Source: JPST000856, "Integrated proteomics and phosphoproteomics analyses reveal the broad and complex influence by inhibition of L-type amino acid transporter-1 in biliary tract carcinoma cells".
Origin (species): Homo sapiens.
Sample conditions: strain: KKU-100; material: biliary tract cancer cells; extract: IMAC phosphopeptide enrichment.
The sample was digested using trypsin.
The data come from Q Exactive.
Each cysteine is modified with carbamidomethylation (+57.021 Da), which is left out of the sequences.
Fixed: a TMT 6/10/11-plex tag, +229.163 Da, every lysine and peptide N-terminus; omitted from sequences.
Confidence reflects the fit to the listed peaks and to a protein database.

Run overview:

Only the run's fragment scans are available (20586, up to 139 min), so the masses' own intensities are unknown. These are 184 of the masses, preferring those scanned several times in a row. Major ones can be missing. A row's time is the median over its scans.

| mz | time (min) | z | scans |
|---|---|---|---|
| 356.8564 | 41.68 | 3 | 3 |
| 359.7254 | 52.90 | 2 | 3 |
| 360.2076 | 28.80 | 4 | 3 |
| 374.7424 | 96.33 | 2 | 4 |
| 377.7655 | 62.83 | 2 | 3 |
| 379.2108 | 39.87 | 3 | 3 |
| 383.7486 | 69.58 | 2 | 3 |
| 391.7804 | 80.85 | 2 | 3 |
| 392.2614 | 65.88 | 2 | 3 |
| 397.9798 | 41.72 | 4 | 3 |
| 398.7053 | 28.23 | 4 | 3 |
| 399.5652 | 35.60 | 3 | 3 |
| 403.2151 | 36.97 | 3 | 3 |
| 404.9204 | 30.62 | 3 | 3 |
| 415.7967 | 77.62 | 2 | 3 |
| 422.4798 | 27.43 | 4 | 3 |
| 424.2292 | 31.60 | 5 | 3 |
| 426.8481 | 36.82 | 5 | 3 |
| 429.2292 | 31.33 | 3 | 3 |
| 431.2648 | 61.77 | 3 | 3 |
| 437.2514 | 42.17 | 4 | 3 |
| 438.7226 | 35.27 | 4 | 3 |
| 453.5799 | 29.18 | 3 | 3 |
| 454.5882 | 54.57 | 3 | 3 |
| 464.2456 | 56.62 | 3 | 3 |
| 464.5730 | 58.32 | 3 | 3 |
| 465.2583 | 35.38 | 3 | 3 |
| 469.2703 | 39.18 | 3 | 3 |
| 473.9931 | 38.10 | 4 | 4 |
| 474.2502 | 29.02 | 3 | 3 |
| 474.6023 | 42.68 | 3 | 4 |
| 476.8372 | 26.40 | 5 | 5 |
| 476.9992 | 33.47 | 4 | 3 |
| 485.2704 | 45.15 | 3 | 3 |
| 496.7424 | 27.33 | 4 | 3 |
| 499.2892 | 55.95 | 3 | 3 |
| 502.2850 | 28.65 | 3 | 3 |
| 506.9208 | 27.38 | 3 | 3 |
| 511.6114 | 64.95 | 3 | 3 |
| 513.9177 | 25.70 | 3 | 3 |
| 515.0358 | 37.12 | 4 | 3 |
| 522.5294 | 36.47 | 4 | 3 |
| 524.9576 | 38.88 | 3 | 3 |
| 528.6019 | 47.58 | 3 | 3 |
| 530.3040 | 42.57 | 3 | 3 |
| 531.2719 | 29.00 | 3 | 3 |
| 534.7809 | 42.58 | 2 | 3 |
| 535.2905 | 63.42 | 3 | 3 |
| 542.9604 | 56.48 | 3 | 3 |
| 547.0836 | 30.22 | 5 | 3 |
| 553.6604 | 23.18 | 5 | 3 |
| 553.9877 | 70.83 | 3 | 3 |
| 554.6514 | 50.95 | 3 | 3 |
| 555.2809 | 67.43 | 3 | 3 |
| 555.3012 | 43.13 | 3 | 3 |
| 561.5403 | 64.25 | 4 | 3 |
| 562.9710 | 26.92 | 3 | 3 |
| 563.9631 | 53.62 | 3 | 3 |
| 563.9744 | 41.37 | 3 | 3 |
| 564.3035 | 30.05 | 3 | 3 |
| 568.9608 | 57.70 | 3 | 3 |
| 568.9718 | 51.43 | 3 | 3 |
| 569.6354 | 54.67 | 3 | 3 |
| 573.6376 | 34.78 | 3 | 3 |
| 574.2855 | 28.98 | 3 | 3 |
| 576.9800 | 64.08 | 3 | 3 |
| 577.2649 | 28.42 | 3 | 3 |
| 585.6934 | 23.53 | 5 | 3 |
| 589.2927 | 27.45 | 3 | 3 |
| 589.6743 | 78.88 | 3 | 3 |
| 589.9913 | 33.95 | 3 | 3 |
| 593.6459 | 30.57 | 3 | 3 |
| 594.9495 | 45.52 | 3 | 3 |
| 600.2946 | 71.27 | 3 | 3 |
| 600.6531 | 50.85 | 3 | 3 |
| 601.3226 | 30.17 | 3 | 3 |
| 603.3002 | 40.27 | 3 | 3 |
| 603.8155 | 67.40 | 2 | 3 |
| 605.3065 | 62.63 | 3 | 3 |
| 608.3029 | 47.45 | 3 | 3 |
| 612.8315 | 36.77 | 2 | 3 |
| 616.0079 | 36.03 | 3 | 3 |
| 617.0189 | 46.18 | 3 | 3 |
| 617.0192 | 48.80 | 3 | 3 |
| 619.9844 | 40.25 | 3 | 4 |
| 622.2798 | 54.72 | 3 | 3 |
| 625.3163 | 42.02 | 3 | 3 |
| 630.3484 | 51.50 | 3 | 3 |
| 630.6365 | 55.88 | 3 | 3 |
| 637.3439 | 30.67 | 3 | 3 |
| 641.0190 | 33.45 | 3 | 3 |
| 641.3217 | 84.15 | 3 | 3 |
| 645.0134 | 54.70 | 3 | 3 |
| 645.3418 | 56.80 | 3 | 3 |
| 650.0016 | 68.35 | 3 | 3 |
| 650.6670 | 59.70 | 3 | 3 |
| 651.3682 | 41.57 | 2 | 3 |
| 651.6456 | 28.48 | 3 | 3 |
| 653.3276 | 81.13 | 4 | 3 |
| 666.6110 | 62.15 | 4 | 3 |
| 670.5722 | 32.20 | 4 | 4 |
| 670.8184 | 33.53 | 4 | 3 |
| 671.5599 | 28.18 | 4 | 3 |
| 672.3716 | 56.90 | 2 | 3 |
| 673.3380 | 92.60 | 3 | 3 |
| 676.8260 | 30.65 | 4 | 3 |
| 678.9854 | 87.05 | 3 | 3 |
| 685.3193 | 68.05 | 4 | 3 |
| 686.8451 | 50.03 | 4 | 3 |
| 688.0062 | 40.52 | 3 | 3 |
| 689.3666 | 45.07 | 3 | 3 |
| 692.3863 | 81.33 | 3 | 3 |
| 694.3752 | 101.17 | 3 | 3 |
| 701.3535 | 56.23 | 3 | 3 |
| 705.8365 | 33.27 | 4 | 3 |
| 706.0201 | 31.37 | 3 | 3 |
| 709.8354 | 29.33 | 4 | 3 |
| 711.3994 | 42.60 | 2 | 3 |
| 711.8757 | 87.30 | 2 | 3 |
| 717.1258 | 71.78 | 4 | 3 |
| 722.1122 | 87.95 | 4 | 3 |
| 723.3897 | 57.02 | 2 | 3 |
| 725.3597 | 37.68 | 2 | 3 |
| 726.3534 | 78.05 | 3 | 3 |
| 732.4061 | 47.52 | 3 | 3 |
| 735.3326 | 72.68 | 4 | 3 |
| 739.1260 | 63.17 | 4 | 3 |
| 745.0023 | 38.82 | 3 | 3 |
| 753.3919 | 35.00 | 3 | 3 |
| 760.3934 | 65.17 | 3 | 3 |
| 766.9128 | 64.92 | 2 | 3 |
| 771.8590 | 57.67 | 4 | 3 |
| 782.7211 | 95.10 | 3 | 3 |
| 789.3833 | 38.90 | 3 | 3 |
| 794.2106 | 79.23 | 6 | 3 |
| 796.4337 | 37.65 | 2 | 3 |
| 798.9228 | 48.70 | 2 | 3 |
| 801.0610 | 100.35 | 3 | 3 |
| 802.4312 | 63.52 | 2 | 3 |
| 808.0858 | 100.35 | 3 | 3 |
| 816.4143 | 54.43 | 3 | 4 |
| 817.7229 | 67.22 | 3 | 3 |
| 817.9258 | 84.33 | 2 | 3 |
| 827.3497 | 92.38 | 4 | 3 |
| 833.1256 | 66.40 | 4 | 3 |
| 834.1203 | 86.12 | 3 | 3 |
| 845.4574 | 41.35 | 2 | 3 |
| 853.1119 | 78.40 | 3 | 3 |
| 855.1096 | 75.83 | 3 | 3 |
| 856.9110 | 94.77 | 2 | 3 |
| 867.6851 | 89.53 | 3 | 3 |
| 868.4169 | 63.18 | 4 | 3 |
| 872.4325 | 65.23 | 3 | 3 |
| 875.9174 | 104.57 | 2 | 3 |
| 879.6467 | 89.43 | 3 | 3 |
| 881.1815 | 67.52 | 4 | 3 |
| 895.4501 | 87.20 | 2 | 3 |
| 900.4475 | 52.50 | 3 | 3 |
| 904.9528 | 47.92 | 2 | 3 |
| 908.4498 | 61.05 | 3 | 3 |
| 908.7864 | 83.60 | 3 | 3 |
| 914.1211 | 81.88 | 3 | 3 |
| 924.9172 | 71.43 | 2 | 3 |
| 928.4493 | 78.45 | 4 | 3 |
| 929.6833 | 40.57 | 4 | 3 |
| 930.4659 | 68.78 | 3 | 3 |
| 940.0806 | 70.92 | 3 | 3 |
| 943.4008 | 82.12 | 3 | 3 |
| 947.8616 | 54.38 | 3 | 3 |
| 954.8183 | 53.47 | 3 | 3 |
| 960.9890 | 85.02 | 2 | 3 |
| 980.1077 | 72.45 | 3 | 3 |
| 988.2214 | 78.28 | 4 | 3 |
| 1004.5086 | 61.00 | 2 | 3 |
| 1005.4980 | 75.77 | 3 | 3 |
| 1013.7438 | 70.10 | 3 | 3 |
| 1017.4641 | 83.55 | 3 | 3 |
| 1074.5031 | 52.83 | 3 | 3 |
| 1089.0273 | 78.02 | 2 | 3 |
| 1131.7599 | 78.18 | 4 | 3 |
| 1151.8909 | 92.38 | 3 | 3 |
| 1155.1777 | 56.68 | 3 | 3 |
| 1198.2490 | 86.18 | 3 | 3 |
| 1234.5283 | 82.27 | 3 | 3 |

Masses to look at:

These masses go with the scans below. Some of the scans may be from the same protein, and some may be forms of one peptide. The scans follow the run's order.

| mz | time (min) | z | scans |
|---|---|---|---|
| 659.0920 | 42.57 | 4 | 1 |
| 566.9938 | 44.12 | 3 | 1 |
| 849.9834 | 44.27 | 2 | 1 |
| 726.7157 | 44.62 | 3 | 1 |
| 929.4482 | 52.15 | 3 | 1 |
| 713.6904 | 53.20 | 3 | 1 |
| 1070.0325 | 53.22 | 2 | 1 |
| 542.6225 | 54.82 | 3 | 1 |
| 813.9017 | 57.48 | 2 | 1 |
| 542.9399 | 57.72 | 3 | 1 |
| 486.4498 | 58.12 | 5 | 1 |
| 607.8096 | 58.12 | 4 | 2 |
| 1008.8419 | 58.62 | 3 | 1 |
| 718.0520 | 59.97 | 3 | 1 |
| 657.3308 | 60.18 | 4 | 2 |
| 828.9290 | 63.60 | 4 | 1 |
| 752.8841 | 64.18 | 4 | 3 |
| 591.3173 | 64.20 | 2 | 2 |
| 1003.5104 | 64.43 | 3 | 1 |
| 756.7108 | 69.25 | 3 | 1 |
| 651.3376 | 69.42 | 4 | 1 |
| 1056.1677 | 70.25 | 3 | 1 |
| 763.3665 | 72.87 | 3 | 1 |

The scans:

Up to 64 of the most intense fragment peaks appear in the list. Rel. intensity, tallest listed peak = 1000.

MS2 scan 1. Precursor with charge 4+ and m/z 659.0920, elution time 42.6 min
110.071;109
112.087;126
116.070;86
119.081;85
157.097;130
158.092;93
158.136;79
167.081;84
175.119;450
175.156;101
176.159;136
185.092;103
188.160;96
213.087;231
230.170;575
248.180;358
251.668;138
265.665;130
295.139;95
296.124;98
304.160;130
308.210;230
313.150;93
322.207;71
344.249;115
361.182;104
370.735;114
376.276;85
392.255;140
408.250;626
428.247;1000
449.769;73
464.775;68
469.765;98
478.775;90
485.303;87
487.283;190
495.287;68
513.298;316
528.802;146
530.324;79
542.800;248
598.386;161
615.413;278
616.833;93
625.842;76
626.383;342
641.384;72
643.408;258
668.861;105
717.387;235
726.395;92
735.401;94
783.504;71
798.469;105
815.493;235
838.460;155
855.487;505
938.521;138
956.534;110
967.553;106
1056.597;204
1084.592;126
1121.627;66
Sequences that fit:
  RGSLPDTQPSQGPST[Phospho]PKGER, 85%
  RGSLPDTQPS[Phospho]QGPSTPKGER, 10%
Protein: Kinesin-like protein KIF18B (KIF18B, Q86Y91)
Interpreted peaks under the best match:
Imm-R-NH3	112.087
PS-CO internal	157.097
y1-NH3	158.092
PS-H2O internal	167.081
y1	175.119
PS internal	185.092
PD internal	213.087
cleaved tag	230.170
b3++	265.665
QPS-H2O internal	295.139
y2	304.160
QPS internal	313.150
b4++	322.207
y3	361.182
b5++	370.735
y5++	408.250
b6++	428.247
y6-H3PO4++	449.769
b7-H2O++	469.765
b7++	478.775
b3-NH3	513.298
b3	530.324
b8++	542.800
a4	615.413
b10-H2O++	625.842
b4-NH3	626.383
PKGE internal	641.384
b4	643.408
y12-H3PO4++	726.395
y5-NH3	798.469
y5	815.493
b6-NH3	838.460
b6	855.487
b7-H2O	938.521
b7	956.534
a8	1056.597
b8	1084.592

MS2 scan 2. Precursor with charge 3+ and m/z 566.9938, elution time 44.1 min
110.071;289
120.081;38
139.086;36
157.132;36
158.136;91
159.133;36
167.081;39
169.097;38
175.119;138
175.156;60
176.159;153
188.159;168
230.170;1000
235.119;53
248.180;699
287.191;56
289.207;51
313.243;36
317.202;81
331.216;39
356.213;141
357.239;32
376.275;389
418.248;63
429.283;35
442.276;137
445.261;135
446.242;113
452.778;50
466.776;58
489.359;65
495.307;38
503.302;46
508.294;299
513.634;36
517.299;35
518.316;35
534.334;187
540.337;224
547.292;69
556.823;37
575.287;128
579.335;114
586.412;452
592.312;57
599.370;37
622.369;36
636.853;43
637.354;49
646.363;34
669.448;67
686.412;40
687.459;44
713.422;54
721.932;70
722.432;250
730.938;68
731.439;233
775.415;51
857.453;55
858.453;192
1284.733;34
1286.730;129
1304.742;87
Sequences that fit:
  SEEKT[Phospho]PIK, 99%
Protein: Double-stranded RNA-binding protein Staufen homolog 1 (STAU1, O95793)
Interpreted peaks:
cleaved tag	230.170
a1	289.207
b1	317.202
y1	376.275
a2	418.248
b2	446.242
b4++	466.776
y2	489.359
b5-H3PO4++	508.294
p-H3PO4+++	534.334
a3	547.292
b6-H3PO4++	556.823
b3	575.287
y3	586.412
y4-H3PO4	669.448

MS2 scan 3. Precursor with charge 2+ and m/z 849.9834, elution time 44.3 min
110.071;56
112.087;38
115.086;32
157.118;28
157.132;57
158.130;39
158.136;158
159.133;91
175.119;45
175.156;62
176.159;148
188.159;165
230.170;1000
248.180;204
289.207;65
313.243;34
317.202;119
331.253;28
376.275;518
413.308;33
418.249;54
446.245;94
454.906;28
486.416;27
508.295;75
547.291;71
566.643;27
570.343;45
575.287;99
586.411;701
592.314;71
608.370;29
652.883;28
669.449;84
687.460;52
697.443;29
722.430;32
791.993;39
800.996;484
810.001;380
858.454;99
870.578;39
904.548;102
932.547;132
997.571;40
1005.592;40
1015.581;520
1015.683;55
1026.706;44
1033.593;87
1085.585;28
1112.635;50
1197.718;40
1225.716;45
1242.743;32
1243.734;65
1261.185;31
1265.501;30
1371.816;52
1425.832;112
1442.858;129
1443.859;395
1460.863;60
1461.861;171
The same neutral mass as scan 2, in a different charge state and at about the same time. Shared peaks include that scan's b1, b2, b3, y1 and y3.
Sequences that fit:
  SEEKT[Phospho]PIK, 99%
Protein: Double-stranded RNA-binding protein Staufen homolog 1 (STAU1, O95793)
Interpreted peaks:
cleaved tag	230.170
a1	289.207
b1	317.202
y1	376.275
a2	418.249
b2	446.245
b5-H3PO4++	508.295
a3	547.291
b3	575.287
y3	586.411
y4-H3PO4	669.449
p-H3PO4++	800.996
a4	904.548
b4	932.547
b5-H3PO4	1015.581
y5-H3PO4	1026.706
b6-H3PO4	1112.635
b7-H3PO4	1225.716

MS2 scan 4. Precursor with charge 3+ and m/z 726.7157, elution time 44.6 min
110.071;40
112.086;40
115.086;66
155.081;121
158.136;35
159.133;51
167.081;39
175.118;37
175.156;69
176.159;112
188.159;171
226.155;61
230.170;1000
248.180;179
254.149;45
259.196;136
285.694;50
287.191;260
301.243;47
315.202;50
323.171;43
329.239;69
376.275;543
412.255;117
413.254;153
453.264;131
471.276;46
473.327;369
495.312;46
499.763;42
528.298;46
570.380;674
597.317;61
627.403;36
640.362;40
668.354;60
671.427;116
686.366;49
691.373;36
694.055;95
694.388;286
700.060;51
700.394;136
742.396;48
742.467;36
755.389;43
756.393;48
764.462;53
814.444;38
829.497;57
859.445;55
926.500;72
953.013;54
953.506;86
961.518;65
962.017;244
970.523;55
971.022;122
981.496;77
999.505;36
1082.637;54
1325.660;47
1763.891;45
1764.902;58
Sequences that fit:
  GPSGSAS[Phospho]SRPGVSATPPK, 60%
  GPSGSASS[Phospho]RPGVSATPPK, 30%
  GPSGS[Phospho]ASSRPGVSATPPK, 10%
Protein: Microtubule-associated protein 1S (MAP1S, Q66K74)
Interpreted peaks under the best match:
Imm-R-NH3	112.086
cleaved tag	230.170
PGV internal	254.149
a1	259.196
y3++	285.694
b1	287.191
y1	376.275
b3-H2O	453.264
b3	471.276
y2	473.327
b9-H3PO4++	499.763
b4	528.298
y3	570.380
b5-H2O	597.317
b6-H2O	668.354
y4	671.427
b6	686.366
p-H3PO4+++	694.055
y5	742.467
b7-H3PO4	755.389
y6	829.497
y9	1082.637

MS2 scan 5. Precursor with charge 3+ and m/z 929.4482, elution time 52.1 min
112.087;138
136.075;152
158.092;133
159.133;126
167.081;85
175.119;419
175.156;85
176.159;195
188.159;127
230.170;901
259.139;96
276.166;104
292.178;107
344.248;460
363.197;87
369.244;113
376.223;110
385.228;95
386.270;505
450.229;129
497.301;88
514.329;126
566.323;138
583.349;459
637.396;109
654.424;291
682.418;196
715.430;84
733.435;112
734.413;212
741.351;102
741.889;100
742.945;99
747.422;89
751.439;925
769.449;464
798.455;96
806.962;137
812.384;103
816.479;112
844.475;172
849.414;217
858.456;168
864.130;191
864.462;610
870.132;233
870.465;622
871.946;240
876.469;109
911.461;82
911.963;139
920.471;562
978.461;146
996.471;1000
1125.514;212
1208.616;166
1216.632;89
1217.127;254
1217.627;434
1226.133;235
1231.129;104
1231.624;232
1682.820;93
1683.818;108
Sequences that fit:
  RQS[Phospho]VS[Phospho]PPYKEPSAYQSSTR, 70%
  RQS[Phospho]VSPPY[Phospho]KEPSAYQSSTR, 25%
Protein: Cyclin-dependent kinase 12 (CDK12, Q9NYV4)
Interpreted peaks under the best match:
Imm-R-NH3	112.087
Imm-Y	136.075
y1-NH3	158.092
y1	175.119
cleaved tag	230.170
y2-NH3	259.139
y2	276.166
b3-H3PO4++	292.178
y3	363.197
b1	386.270
y4	450.229
b2-NH3	497.301
b2	514.329
b3-H3PO4	583.349
b4-H3PO4	682.418
PPYK internal	715.430
y6	741.351
y11++	741.889
PYKE internal	747.422
y7	812.384
PPYKE internal	844.475
b5-H3PO4	849.414
y13++	871.946
y14-H2O++	911.461
y14-NH3++	911.963
y14++	920.471
y9-H2O	978.461
y9	996.471
y10	1125.514

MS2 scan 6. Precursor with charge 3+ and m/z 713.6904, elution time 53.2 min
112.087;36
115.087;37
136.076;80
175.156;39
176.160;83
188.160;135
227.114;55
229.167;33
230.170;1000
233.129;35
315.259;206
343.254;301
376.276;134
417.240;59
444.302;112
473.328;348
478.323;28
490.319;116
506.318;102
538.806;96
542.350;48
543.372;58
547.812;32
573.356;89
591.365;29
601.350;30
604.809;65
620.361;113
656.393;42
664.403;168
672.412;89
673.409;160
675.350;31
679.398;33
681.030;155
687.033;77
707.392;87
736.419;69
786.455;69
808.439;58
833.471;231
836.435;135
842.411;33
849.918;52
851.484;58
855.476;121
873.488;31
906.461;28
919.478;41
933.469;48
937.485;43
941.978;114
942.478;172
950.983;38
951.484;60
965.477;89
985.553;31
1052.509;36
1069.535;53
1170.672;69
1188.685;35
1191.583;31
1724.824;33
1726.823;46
Sequences that fit:
  LYNSEESRPYT[Phospho]NK, 99%
Protein: Cyclin-dependent kinase 12 (CDK12, Q9NYV4)
Interpreted peaks:
Imm-R-NH3	112.087
Imm-Y	136.076
cleaved tag	230.170
a1	315.259
b1	343.254
y1	376.276
y5-H3PO4++	417.240
a2	478.323
y2	490.319
b2	506.318
y7-H3PO4++	538.806
y3-H3PO4	573.356
b8++	604.809
b3	620.361
a4	679.398
p-H3PO4+++	681.030
b4	707.392
y4-H3PO4	736.419
a5	808.439
y5-H3PO4	833.471
b5	836.435
y12-H3PO4++	849.918
a6	937.485
b6	965.477
b7	1052.509
y6-H2O	1069.535
b8-NH3	1191.583

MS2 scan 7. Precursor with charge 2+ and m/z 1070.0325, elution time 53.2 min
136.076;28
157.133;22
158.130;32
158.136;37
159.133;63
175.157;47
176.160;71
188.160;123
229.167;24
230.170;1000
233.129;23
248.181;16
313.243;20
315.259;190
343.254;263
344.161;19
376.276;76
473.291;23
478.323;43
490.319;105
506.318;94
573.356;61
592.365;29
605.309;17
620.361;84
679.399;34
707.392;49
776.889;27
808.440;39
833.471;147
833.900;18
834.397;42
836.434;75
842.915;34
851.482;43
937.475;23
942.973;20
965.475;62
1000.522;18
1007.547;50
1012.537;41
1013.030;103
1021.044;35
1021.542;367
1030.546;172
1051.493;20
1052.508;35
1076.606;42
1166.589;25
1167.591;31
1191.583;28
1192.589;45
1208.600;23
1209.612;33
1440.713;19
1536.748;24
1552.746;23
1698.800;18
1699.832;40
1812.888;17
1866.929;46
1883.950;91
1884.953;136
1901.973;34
The same neutral mass as scan 6, in a different charge state and at about the same time. Recurring here: that scan's b2, b3, b4, b5, b6, b7, y1 and y2.
Sequences that fit:
  LYNSEESRPYT[Phospho]NK, 99%
Protein: Cyclin-dependent kinase 12 (CDK12, Q9NYV4)
Interpreted peaks:
Imm-Y	136.076
cleaved tag	230.170
a1	315.259
b1	343.254
y1	376.276
y2-NH3	473.291
a2	478.323
y2	490.319
b2	506.318
y3-H3PO4	573.356
a3	592.365
b3	620.361
a4	679.399
b4	707.392
a5	808.440
y5-H3PO4	833.471
y4	834.397
b5	836.434
b6	965.475
p-H3PO4++	1021.044
b7	1052.508
y7-H3PO4	1076.606
b8-NH3	1191.583
b8	1208.600
b8 isotope	1209.612

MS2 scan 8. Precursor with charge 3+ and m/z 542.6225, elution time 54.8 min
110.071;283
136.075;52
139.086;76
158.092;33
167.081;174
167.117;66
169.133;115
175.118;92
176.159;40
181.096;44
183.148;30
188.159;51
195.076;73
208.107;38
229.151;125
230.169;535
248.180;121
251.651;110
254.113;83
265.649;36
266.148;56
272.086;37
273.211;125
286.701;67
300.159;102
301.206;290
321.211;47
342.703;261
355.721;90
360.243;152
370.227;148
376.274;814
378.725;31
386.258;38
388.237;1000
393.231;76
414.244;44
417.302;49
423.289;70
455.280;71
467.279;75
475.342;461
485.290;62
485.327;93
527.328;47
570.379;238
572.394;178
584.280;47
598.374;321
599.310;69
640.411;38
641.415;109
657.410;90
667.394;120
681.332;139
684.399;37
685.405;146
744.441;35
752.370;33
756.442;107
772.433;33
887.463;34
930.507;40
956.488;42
Sequences that fit:
  ASPLSSDS[Phospho]PVK, 99%
Protein: C2 domain-containing protein 2 (C2CD2, Q9Y426)
Interpreted peaks:
cleaved tag	230.169
a1	273.211
y3++	286.701
b1	301.206
y4-H3PO4++	321.211
a2	360.243
b2-H2O	370.227
y1	376.274
y5-H3PO4++	378.725
b2	388.237
b3-H2O	467.279
y2	475.342
b3	485.290
a4	570.379
y3	572.394
b4	598.374
y4-H3PO4	641.415
a5	657.410
b5-H2O	667.394
b5	685.405
a6	744.441
y5-H3PO4	756.442
b6	772.433
b7	887.463
y7-H3PO4	930.507
b8-H3PO4	956.488

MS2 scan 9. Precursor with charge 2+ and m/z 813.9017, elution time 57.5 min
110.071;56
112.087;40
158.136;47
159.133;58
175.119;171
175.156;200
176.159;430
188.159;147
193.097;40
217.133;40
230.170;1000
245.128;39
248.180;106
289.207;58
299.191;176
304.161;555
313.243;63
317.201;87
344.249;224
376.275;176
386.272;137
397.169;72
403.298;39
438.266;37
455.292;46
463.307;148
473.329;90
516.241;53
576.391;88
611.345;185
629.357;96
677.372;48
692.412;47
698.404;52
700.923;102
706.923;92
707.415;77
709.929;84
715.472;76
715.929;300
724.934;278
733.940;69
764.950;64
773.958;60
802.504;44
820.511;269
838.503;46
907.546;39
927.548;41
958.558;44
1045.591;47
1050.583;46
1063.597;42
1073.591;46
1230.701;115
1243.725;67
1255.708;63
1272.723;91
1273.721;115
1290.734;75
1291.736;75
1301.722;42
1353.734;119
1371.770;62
Sequences that fit:
  RS[Phospho]S[Phospho]SPFLSK, 50%
  RS[Phospho]SS[Phospho]PFLSK, 25%
  RSS[Phospho]S[Phospho]PFLSK, 10%
Protein: Cyclin-dependent kinase 12 (CDK12, Q9NYV4)
Interpreted peaks under the best match:
Imm-R-NH3	112.087
cleaved tag	230.170
y1	376.275
b1	386.272
b2-H3PO4	455.292
y2	463.307
y3	576.391
y5-H2O	802.504
y5	820.511
y6	907.546

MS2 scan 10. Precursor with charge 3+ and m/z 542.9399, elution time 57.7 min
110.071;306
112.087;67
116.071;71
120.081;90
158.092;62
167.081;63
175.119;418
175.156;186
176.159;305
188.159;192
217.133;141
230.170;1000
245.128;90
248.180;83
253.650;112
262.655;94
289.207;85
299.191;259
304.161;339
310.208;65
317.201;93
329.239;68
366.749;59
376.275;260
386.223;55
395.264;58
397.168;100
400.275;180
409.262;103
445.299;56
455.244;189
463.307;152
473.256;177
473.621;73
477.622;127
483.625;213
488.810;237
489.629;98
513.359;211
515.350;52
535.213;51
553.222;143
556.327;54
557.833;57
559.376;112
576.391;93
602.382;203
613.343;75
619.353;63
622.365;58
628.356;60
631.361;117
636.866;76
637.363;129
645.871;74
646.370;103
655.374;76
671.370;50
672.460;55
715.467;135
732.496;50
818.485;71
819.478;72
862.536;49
Sequences that fit:
  S[Phospho]SS[Phospho]PFLSKR, 55%
  SS[Phospho]S[Phospho]PFLSKR, 45%
Protein: Cyclin-dependent kinase 12 (CDK12, Q9NYV4)
Interpreted peaks under the best match:
Imm-R-NH3	112.087
Imm-F	120.081
y1-NH3	158.092
y1	175.119
cleaved tag	230.170
y3++	310.208
y4++	366.749
b2-H3PO4	386.223
b1	397.168
y6++	488.810
y2-NH3	515.350
b3-H3PO4	553.222
y3-NH3	602.382
y4-NH3	715.467
y4	732.496
y5-NH3	862.536

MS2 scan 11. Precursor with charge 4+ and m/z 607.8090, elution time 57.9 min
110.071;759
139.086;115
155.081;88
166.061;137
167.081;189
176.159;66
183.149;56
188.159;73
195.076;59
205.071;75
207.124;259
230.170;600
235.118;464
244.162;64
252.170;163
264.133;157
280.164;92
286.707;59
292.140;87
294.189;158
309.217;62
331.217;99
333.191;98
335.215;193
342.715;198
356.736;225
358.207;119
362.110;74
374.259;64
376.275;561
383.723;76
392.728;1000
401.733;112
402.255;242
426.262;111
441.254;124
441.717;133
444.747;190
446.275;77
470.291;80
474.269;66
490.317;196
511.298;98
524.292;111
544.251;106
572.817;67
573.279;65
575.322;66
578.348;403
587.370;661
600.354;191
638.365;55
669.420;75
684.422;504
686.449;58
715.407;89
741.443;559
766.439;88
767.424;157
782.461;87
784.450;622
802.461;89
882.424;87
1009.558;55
Sequences that fit:
  RTLS[Phospho]DPPS[Phospho]PLPHGPPNK, 98%
Protein: Arf-GAP with SH3 domain, ANK repeat and PH domain-containing protein 1 (ASAP1, Q9ULH1)
Interpreted peaks:
Imm-H	110.071
GP internal	155.081
PH-CO internal	207.124
cleaved tag	230.170
PH internal	235.118
b2++	244.162
PHG internal	292.140
y3++	294.189
b4-H3PO4++	335.215
y4++	342.715
PPS[Phospho] internal	362.110
y1	376.275
b5-H3PO4++	392.728
b6-H3PO4++	441.254
b5++	441.717
b2-NH3	470.291
y2	490.317
b8-H3PO4++	573.279
y3	587.370
b4-H3PO4	669.420
y4	684.422
y5	741.443
b5-H3PO4	784.450
b5	882.424

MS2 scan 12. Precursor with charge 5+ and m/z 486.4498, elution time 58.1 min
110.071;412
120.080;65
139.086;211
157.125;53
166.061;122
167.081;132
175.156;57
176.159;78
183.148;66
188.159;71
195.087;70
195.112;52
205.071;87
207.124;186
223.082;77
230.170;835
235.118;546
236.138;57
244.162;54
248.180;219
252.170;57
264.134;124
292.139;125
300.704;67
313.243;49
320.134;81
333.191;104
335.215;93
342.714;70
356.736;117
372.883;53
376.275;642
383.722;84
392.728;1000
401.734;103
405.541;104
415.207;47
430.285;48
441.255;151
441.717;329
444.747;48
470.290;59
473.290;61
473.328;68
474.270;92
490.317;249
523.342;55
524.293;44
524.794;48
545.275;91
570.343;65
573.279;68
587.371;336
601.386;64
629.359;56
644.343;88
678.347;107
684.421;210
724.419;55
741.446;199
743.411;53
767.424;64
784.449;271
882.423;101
The same neutral mass as scan 11, at another charge and at about the same time. Recurring here: that scan's b5, b5++, y1, y2, y3, y4, y4++ and y5.
Sequences that fit:
  RTLS[Phospho]DPPS[Phospho]PLPHGPPNK, 98%
Protein: Arf-GAP with SH3 domain, ANK repeat and PH domain-containing protein 1 (ASAP1, Q9ULH1)
Interpreted peaks:
Imm-H	110.071
HG internal	195.087
PP internal	195.112
PH-CO internal	207.124
cleaved tag	230.170
PH internal	235.118
b2++	244.162
PHG internal	292.139
b3++	300.704
b4-H3PO4++	335.215
y4++	342.714
y1	376.275
b5-H3PO4++	392.728
b6-H3PO4++	441.255
b5++	441.717
b2-NH3	470.290
y2-NH3	473.290
y2	490.317
y3-NH3	570.343
b8-H3PO4++	573.279
y3	587.371
b10-H3PO4++	678.347
y4	684.421
y5-NH3	724.419
y5	741.446
b5-H3PO4	784.449
b5	882.423

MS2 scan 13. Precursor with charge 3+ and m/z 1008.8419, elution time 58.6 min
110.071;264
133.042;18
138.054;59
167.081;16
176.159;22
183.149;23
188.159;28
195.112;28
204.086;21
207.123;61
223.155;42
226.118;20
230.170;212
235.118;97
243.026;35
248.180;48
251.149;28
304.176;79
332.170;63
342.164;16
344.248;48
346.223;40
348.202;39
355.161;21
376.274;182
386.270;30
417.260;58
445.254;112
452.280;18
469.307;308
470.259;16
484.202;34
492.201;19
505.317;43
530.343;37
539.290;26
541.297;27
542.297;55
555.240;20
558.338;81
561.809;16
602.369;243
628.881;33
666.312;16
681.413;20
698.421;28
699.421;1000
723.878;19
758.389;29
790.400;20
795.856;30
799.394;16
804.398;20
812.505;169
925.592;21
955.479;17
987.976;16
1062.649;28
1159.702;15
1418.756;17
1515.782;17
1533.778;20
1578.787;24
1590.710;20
Sequences that fit:
  RT[Phospho]PTM[Oxidation]PQEEAAACPPHILPPEK, 90%
  RTPT[Phospho]M[Oxidation]PQEEAAACPPHILPPEK, 5%
Protein: Cyclin-dependent kinase 12 (CDK12, Q9NYV4)
Interpreted peaks under the best match:
Imm-H	110.071
Imm-C(cam)	133.042
PP internal	195.112
PH-CO internal	207.123
HI-CO internal	223.155
PQ internal	226.118
cleaved tag	230.170
PH internal	235.118
HI internal	251.149
PPH internal	332.170
PHI internal	348.202
PQE internal	355.161
y1	376.274
b1	386.270
PPHI internal	445.254
b2-H3PO4	469.307
PQEE internal	484.202
CPPH internal	492.201
y2	505.317
a2	539.290
PQEEA internal	555.240
PPHIL internal	558.338
y3	602.369
y9++	628.881
y4-H2O	681.413
y4	699.421
b12-H2O++	795.856
y5	812.505
y6	925.592
y7	1062.649
y8	1159.702
b12-H2O	1590.710

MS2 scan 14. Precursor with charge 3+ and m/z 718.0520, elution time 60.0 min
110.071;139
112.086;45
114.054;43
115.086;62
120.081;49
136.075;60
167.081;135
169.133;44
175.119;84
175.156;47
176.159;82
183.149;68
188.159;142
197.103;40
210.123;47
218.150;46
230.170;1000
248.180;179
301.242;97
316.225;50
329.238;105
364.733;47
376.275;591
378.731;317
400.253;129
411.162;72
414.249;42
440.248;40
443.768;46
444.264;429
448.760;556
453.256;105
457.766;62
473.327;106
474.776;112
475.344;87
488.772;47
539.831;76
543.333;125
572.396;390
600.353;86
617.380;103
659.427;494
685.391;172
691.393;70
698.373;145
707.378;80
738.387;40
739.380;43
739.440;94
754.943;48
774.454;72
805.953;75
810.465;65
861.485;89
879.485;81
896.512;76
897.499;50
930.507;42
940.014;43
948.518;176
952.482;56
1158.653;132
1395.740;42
Against scan 8, this peptide measures about 526.29 Da heavier. Shared peaks include scan 8's y1, y2 and y3.
Sequences that fit:
  VDVGRAS[Phospho]PLSSDSPVK, 99%
Protein: C2 domain-containing protein 2 (C2CD2, Q9Y426)
Interpreted peaks:
Imm-R-NH3	112.086
cleaved tag	230.170
a1	301.242
b1	329.238
y1	376.275
b5++	378.731
b6++	414.249
b2	444.264
b7-H3PO4++	448.760
y2	475.344
b3	543.333
y3	572.396
b4	600.353
y4	659.427
p-H3PO4+++	685.391
b12-H3PO4++	698.373
y5	774.454
y14-H3PO4++	805.953
b6-NH3	810.465
y6	861.485
b7-H3PO4	896.512
y7-H2O	930.507
y7	948.518
y9	1158.653
b12-H3PO4	1395.740

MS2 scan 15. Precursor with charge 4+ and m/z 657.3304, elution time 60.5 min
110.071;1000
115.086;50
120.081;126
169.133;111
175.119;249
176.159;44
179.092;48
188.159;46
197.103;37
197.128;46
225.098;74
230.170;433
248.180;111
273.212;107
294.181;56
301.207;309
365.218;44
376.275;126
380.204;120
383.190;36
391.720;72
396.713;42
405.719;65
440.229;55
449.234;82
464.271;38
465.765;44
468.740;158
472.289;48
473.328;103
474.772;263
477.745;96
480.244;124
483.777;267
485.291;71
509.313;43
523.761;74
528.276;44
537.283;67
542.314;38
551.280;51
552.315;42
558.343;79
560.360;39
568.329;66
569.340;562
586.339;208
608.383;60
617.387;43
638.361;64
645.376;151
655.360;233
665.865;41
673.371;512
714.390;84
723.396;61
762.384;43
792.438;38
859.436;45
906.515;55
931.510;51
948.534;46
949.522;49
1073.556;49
Sequences that fit:
  APSTSHSGFPPVAN[Deamidated]GPRS[Phospho]PPSLR, 90%
Protein: Microtubule-associated protein 1S (MAP1S, Q66K74)
Interpreted peaks:
Imm-H	110.071
Imm-F	120.081
PV-CO internal	169.133
y1	175.119
SH-CO internal	197.103
PV internal	197.128
SH internal	225.098
cleaved tag	230.170
a1	273.212
PPV internal	294.181
b1	301.207
PPVA internal	365.218
PVAN[Deamidated] internal	383.190
b6-H2O++	396.713
b6++	405.719
b7-H2O++	440.229
b7++	449.234
b8-H2O++	468.740
y4	472.289
y9-H3PO4++	474.772
b8++	477.745
PPVAN[Deamidated] internal	480.244
b3	485.291
y9++	523.761
b9++	551.280
y5-NH3	552.315
a4	558.343
b4-H2O	568.329
y5	569.340
b4	586.339
y6-H3PO4	638.361
a5	645.376
b5-H2O	655.360
y13-H3PO4++	665.865
b5	673.371
y14-H3PO4++	714.390
y9-H3PO4	948.534

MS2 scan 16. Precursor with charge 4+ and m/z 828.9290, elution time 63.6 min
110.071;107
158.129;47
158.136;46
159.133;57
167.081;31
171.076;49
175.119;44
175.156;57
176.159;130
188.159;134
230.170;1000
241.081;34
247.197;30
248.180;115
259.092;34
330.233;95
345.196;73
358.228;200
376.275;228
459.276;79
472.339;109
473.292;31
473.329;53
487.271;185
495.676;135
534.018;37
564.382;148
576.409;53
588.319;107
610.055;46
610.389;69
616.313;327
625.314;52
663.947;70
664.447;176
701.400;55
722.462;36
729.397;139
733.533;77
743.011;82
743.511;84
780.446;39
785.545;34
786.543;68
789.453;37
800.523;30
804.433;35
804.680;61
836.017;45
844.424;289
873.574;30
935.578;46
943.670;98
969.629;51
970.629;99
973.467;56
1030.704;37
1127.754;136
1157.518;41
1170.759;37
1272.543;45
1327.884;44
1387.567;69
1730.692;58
Sequences that fit:
  QEEIDES[Phospho]DDDLDDKPSPIKK, 99%
Protein: Arf-GAP with SH3 domain, ANK repeat and PH domain-containing protein 1 (ASAP1, Q9ULH1)
Interpreted peaks:
cleaved tag	230.170
EE-H2O internal	241.081
EE internal	259.092
a1	330.233
b1	358.228
y1	376.275
a2	459.276
y4++	472.339
DK internal	473.292
b2	487.271
y7+++	495.676
y8+++	534.018
y6++	564.382
a3	588.319
y10+++	610.055
y10+++ isotope	610.389
b3	616.313
a4	701.400
b4	729.397
y2	733.533
y7++	743.011
y7++ isotope	743.511
y8++	800.523
p-H3PO4++++	804.433
p-H3PO4++++ isotope	804.680
b5	844.424
y4	943.670
b6	973.467
y5	1030.704
y6	1127.754
b8-H3PO4	1157.518
b9-H3PO4	1272.543
b10-H3PO4	1387.567
b13-H3PO4	1730.692

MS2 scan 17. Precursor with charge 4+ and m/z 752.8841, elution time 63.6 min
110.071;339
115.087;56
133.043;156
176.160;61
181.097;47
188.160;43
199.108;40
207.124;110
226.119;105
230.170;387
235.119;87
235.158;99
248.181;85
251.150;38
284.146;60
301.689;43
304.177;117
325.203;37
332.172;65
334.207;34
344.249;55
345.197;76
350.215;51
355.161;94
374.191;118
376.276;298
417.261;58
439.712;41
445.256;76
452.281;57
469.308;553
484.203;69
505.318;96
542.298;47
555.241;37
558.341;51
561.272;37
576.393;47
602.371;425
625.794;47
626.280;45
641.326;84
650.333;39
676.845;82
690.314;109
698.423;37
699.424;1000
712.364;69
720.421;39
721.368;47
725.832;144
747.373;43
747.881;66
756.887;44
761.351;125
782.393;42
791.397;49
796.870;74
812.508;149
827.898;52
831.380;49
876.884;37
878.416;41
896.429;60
Against scan 13, this peptide measures about 16.00 Da lighter. Shared peaks include that scan's y1, y2, y3, y4 and y5.
Sequences that fit:
  RT[Phospho]PTMPQEEAAACPPHILPPEK, 99%
Protein: Cyclin-dependent kinase 12 (CDK12, Q9NYV4)
Interpreted peaks:
Imm-H	110.071
Imm-C(cam)	133.043
PT-H2O internal	181.097
PT internal	199.108
PH-CO internal	207.124
PQ internal	226.119
cleaved tag	230.170
PH internal	235.119
b2-H3PO4++	235.158
HI internal	251.150
b2++	284.146
y3++	301.689
PPH internal	332.172
b4-H3PO4++	334.207
y4++	350.215
PQE internal	355.161
b4-H2O++	374.191
y1	376.276
b5-H2O++	439.712
PPHI internal	445.256
b2-H3PO4	469.308
PQEE internal	484.203
y2	505.318
PQEEA internal	555.241
PPHIL internal	558.341
b7++	561.272
y3	602.371
b8++	625.794
PQEEAA internal	626.280
b9-H3PO4++	641.326
b10-H3PO4++	676.845
b9++	690.314
y4	699.424
b11-H3PO4++	712.364
b10++	725.832
b4-H2O	747.373
b12-H3PO4++	747.881
b11++	761.351
y19+++	782.393
b12++	796.870
y5	812.508
b13-H3PO4++	827.898
b13++	876.884
b21+++	878.416
b5	896.429

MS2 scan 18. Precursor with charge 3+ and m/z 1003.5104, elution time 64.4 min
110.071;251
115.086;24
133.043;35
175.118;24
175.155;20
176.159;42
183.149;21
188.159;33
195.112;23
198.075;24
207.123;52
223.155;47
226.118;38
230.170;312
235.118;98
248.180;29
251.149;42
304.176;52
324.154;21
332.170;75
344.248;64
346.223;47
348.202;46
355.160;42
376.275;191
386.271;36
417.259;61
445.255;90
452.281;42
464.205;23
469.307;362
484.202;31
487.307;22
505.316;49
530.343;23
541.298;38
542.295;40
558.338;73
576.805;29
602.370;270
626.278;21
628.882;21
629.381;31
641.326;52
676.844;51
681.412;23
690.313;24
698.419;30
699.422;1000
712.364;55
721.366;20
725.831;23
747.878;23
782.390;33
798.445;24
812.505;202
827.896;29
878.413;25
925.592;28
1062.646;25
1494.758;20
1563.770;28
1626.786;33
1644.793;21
Same neutral mass as scan 17, in a different charge state. Recurring here: that scan's b9++, b10++, y1, y2, y3, y4 and y5.
Sequences that fit:
  RT[Phospho]PTMPQEEAAACPPHILPPEK, 95%
Protein: Cyclin-dependent kinase 12 (CDK12, Q9NYV4)
Interpreted peaks:
Imm-H	110.071
Imm-C(cam)	133.043
PP internal	195.112
PH-CO internal	207.123
HI-CO internal	223.155
PQ internal	226.118
cleaved tag	230.170
PH internal	235.118
HI internal	251.149
PPE internal	324.154
PPH internal	332.170
PHI internal	348.202
PQE internal	355.160
y1	376.275
b1	386.271
PPHI internal	445.255
b2-H3PO4	469.307
PQEE internal	484.202
y2-H2O	487.307
y2	505.316
PPHIL internal	558.338
b8-H3PO4++	576.805
y3	602.370
PQEEAA internal	626.278
y9++	628.882
y9++ isotope	629.381
b9-H3PO4++	641.326
b10-H3PO4++	676.844
y4-H2O	681.412
b9++	690.313
y4	699.422
b11-H3PO4++	712.364
b10++	725.831
b12-H3PO4++	747.878
b5-H3PO4	798.445
y5	812.505
b13-H3PO4++	827.896
b5-H2O	878.413
y6	925.592
y7	1062.646
b12-H3PO4	1494.758

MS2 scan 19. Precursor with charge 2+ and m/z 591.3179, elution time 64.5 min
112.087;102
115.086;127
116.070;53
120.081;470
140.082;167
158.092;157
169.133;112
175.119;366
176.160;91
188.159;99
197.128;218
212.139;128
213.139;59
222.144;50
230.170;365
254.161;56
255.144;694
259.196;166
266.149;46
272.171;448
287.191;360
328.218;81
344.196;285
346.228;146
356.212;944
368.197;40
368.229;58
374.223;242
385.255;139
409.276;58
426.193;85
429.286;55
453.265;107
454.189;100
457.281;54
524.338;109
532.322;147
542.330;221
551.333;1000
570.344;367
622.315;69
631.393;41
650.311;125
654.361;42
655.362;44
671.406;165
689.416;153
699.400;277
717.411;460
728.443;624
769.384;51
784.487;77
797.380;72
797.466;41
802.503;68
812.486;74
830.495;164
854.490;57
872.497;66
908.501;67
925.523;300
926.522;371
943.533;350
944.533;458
Sequences that fit:
  GS[Phospho]PVFLPR, 99%
Protein: Cyclin-dependent kinase 12 (CDK12, Q9NYV4)
Interpreted peaks:
Imm-R-NH3	112.087
Imm-F	120.081
y1-NH3	158.092
PV-CO internal	169.133
y1	175.119
PV internal	197.128
cleaved tag	230.170
y2-H2O	254.161
y2-NH3	255.144
a1	259.196
y2	272.171
b1	287.191
PVF internal	344.196
b2-H3PO4	356.212
y3-NH3	368.229
y3	385.255
a2	426.193
b3-H3PO4	453.265
b2	454.189
PVFL internal	457.281
y4	532.322
p-H3PO4++	542.330
a4	622.315
y5	631.393
b4	650.311
b5-H3PO4	699.400
y6	728.443
a5	769.384
b5	797.380
y7-H3PO4	797.466
b6-H3PO4	812.486

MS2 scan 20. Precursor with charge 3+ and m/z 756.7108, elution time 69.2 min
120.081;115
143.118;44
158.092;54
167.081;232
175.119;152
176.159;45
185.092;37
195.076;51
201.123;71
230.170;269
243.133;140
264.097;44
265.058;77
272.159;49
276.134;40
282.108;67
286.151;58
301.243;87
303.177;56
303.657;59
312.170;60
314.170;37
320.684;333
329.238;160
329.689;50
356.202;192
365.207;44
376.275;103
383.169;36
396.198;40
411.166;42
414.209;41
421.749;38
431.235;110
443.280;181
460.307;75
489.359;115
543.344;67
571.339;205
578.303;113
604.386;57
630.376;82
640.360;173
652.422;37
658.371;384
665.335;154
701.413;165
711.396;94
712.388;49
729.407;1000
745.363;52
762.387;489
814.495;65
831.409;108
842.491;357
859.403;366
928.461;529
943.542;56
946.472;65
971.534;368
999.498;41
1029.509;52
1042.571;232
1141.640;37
Sequences that fit:
  VNQSALEAVTPS[Phospho]PSFQQR, 75%
  VNQSALEAVT[Phospho]PSPSFQQR, 20%
Protein: DCC-interacting protein 13-alpha (APPL1, Q9UKG1)
Interpreted peaks under the best match:
Imm-F	120.081
y1-NH3	158.092
PS-H2O internal	167.081
y1	175.119
PS internal	185.092
VT internal	201.123
cleaved tag	230.170
LE internal	243.133
PS[Phospho] internal	265.058
SAL internal	272.159
FQ internal	276.134
y2-NH3	286.151
a1	301.243
y2	303.177
ALE internal	314.170
b1	329.238
y3-NH3	414.209
y3	431.235
b2	443.280
a3	543.344
b3	571.339
y4	578.303
a4	630.376
b4-H2O	640.360
b4	658.371
y5	665.335
a5	701.413
b5-H2O	711.396
b5	729.407
y6-NH3	745.363
y6	762.387
a6	814.495
y7-H3PO4	831.409
b6	842.491
y8-H3PO4	928.461
a7	943.542
b7	971.534
y9-H3PO4	1029.509
b8	1042.571
b9	1141.640

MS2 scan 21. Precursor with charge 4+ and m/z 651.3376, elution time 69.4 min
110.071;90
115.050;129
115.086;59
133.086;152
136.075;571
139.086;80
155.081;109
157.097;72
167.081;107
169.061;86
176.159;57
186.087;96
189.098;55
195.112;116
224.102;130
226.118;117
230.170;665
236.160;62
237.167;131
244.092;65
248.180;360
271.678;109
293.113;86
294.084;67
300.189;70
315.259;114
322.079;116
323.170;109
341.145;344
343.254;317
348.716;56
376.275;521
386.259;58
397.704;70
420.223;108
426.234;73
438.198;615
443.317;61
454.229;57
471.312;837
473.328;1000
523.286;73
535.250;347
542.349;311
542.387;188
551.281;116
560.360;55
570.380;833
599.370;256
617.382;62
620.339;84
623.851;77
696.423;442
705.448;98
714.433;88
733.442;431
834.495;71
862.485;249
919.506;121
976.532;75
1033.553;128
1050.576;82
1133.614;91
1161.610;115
Sequences that fit:
  LQVYEGGGQPPPQDLPGS[Phospho]PK, 99%
Protein: Kinesin-like protein KIF18B (KIF18B, Q86Y91)
Interpreted peaks:
GG internal	115.050
Imm-Y	136.075
PG internal	155.081
GQ internal	186.087
PP internal	195.112
QP internal	226.118
cleaved tag	230.170
y2++	237.167
QD internal	244.092
y3-H3PO4++	271.678
YE internal	293.113
y4-H3PO4++	300.189
a1	315.259
PGS[Phospho] internal	322.079
QPP internal	323.170
PQD internal	341.145
b1	343.254
y5-H3PO4++	348.716
y1	376.275
y5++	397.704
QPPP internal	420.223
PPQD internal	438.198
a2	443.317
PQDL internal	454.229
b2	471.312
y2	473.328
PPPQD internal	535.250
y3-H3PO4	542.349
a3	542.387
PPQDL internal	551.281
b3	570.380
y4-H3PO4	599.370
y10-H3PO4++	623.851
y5-H3PO4	696.423
a4	705.448
b4	733.442
a5	834.495
b5	862.485
b6	919.506
b7	976.532
b8	1033.553
a9	1133.614
b9	1161.610

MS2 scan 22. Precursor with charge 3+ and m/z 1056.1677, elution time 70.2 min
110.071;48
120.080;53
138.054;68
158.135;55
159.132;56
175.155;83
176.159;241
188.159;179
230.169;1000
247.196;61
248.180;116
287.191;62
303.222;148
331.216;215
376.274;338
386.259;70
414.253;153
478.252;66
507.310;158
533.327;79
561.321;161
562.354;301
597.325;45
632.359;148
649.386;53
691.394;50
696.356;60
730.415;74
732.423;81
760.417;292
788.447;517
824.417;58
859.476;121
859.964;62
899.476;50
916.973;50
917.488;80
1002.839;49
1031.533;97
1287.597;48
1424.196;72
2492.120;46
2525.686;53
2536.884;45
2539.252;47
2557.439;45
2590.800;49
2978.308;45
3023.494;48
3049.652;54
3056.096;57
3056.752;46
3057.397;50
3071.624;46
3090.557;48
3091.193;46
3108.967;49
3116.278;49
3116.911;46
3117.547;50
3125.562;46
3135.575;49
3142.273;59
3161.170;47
Sequences that fit:
  TM[Oxidation]FAQVES[Phospho]DDEEAKNEPEWK, 99%
Protein: WD repeat-containing protein 70 (WDR70, Q9NW82)
Interpreted peaks:
Imm-F	120.080
cleaved tag	230.169
a1	303.222
b1	331.216
y1	376.274
b2-CH4SO	414.253
b2	478.252
b3-CH4SO	561.321
y2	562.354
a3	597.325
b4-CH4SO	632.359
y3	691.394
b4	696.356
y8++	730.415
b5-CH4SO	760.417
y4	788.447
b5	824.417
y5-H2O	899.476
y11++	916.973
y5	917.488
y6	1031.533

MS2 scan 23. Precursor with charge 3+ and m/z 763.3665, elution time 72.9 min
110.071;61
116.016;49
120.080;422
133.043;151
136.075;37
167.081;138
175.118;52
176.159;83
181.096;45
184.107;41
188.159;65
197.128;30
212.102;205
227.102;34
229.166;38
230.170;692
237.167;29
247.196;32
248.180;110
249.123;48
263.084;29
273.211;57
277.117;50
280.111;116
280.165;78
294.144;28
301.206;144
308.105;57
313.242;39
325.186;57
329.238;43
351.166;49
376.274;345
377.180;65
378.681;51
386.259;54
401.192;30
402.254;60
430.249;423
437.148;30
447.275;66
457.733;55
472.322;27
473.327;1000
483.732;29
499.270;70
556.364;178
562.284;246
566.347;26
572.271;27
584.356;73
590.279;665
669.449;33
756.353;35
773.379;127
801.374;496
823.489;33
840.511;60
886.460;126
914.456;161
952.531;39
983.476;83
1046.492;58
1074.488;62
Sequences that fit:
  AECPNLCFEGNLT[Phospho]PK, 99%
Protein: Protein LIAT1 (LIAT1, Q6ZQX7)
Interpreted peaks:
Imm-F	120.080
Imm-C(cam)	133.043
PN-CO internal	184.107
PN internal	212.102
cleaved tag	230.170
y2++	237.167
FE-CO internal	249.123
a1	273.211
FE internal	277.117
CF-CO internal	280.111
b1	301.206
CF internal	308.105
PNL internal	325.186
y1	376.274
a2	402.254
b2	430.249
CFE internal	437.148
y2	473.327
y3-H3PO4	556.364
a3	562.284
b3-H2O	572.271
b3	590.279
y4-H3PO4	669.449
a5	773.379
b5	801.374
y6-H3PO4	840.511
a6	886.460
b6	914.456
a7	1046.492
b7	1074.488

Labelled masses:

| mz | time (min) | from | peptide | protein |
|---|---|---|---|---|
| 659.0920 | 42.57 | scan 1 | RGSLPDTQPSQGPST[Phospho]PKGER (site uncertain) | KIF18B |
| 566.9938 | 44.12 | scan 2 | SEEKT[Phospho]PIK | STAU1 |
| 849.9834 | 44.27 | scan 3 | SEEKT[Phospho]PIK | STAU1 |
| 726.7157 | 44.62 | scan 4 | GPSGSAS[Phospho]SRPGVSATPPK (site uncertain) | MAP1S |
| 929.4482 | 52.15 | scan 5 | RQS[Phospho]VS[Phospho]PPYKEPSAYQSSTR (site uncertain) | CDK12 |
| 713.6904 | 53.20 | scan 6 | LYNSEESRPYT[Phospho]NK | CDK12 |
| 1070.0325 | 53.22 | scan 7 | LYNSEESRPYT[Phospho]NK | CDK12 |
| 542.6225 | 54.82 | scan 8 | ASPLSSDS[Phospho]PVK | C2CD2 |
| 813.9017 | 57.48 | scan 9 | RS[Phospho]S[Phospho]SPFLSK (site uncertain) | CDK12 |
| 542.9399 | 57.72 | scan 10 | S[Phospho]SS[Phospho]PFLSKR (site uncertain) | CDK12 |
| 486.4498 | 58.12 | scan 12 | RTLS[Phospho]DPPS[Phospho]PLPHGPPNK | ASAP1 |
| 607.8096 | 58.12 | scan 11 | RTLS[Phospho]DPPS[Phospho]PLPHGPPNK | ASAP1 |
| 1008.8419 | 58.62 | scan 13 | RT[Phospho]PTM[Oxidation]PQEEAAACPPHILPPEK (site uncertain) | CDK12 |
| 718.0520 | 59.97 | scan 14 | VDVGRAS[Phospho]PLSSDSPVK | C2CD2 |
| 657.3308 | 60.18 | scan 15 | APSTSHSGFPPVAN[Deamidated]GPRS[Phospho]PPSLR | MAP1S |
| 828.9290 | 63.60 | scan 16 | QEEIDES[Phospho]DDDLDDKPSPIKK | ASAP1 |
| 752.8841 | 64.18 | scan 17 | RT[Phospho]PTMPQEEAAACPPHILPPEK | CDK12 |
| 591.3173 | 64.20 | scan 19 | GS[Phospho]PVFLPR | CDK12 |
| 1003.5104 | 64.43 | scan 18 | RT[Phospho]PTMPQEEAAACPPHILPPEK | CDK12 |
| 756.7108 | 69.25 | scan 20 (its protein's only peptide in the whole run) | VNQSALEAVTPS[Phospho]PSFQQR (site uncertain) | APPL1 (rests on one peptide) |
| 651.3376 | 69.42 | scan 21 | LQVYEGGGQPPPQDLPGS[Phospho]PK | KIF18B |
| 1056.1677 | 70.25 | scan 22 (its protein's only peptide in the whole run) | TM[Oxidation]FAQVES[Phospho]DDEEAKNEPEWK | WDR70 (rests on one peptide) |
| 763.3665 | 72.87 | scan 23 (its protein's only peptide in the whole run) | AECPNLCFEGNLT[Phospho]PK | LIAT1 (rests on one peptide) |

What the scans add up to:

- Scans 1 and 21: 2 peptides of Kinesin-like protein KIF18B (KIF18B, Q86Y91). These scans cover residues 387-406 and 660-679 of its 852 residues.
- Scans 4 and 15: 2 peptides of Microtubule-associated protein 1S (MAP1S, Q66K74). These scans cover residues 565-587 and 927-944 of its 1059 residues.
- Scans 5, 6, 7, 9, 10, 13, 17, 18 and 19: 6 peptides of Cyclin-dependent kinase 12 (CDK12, Q9NYV4). These scans cover residues 272-290, 331-340, 422-429, 883-895 and 1243-1264 of its 1490 residues.
- Scans 8 and 14: 2 peptides of C2 domain-containing protein 2 (C2CD2, Q9Y426). These scans cover residues 429-444 of its 696 residues.
- Scans 11, 12 and 16: 2 peptides of Arf-GAP with SH3 domain, ANK repeat and PH domain-containing protein 1 (ASAP1, Q9ULH1). These scans cover residues 711-730 and 836-852 of its 1129 residues.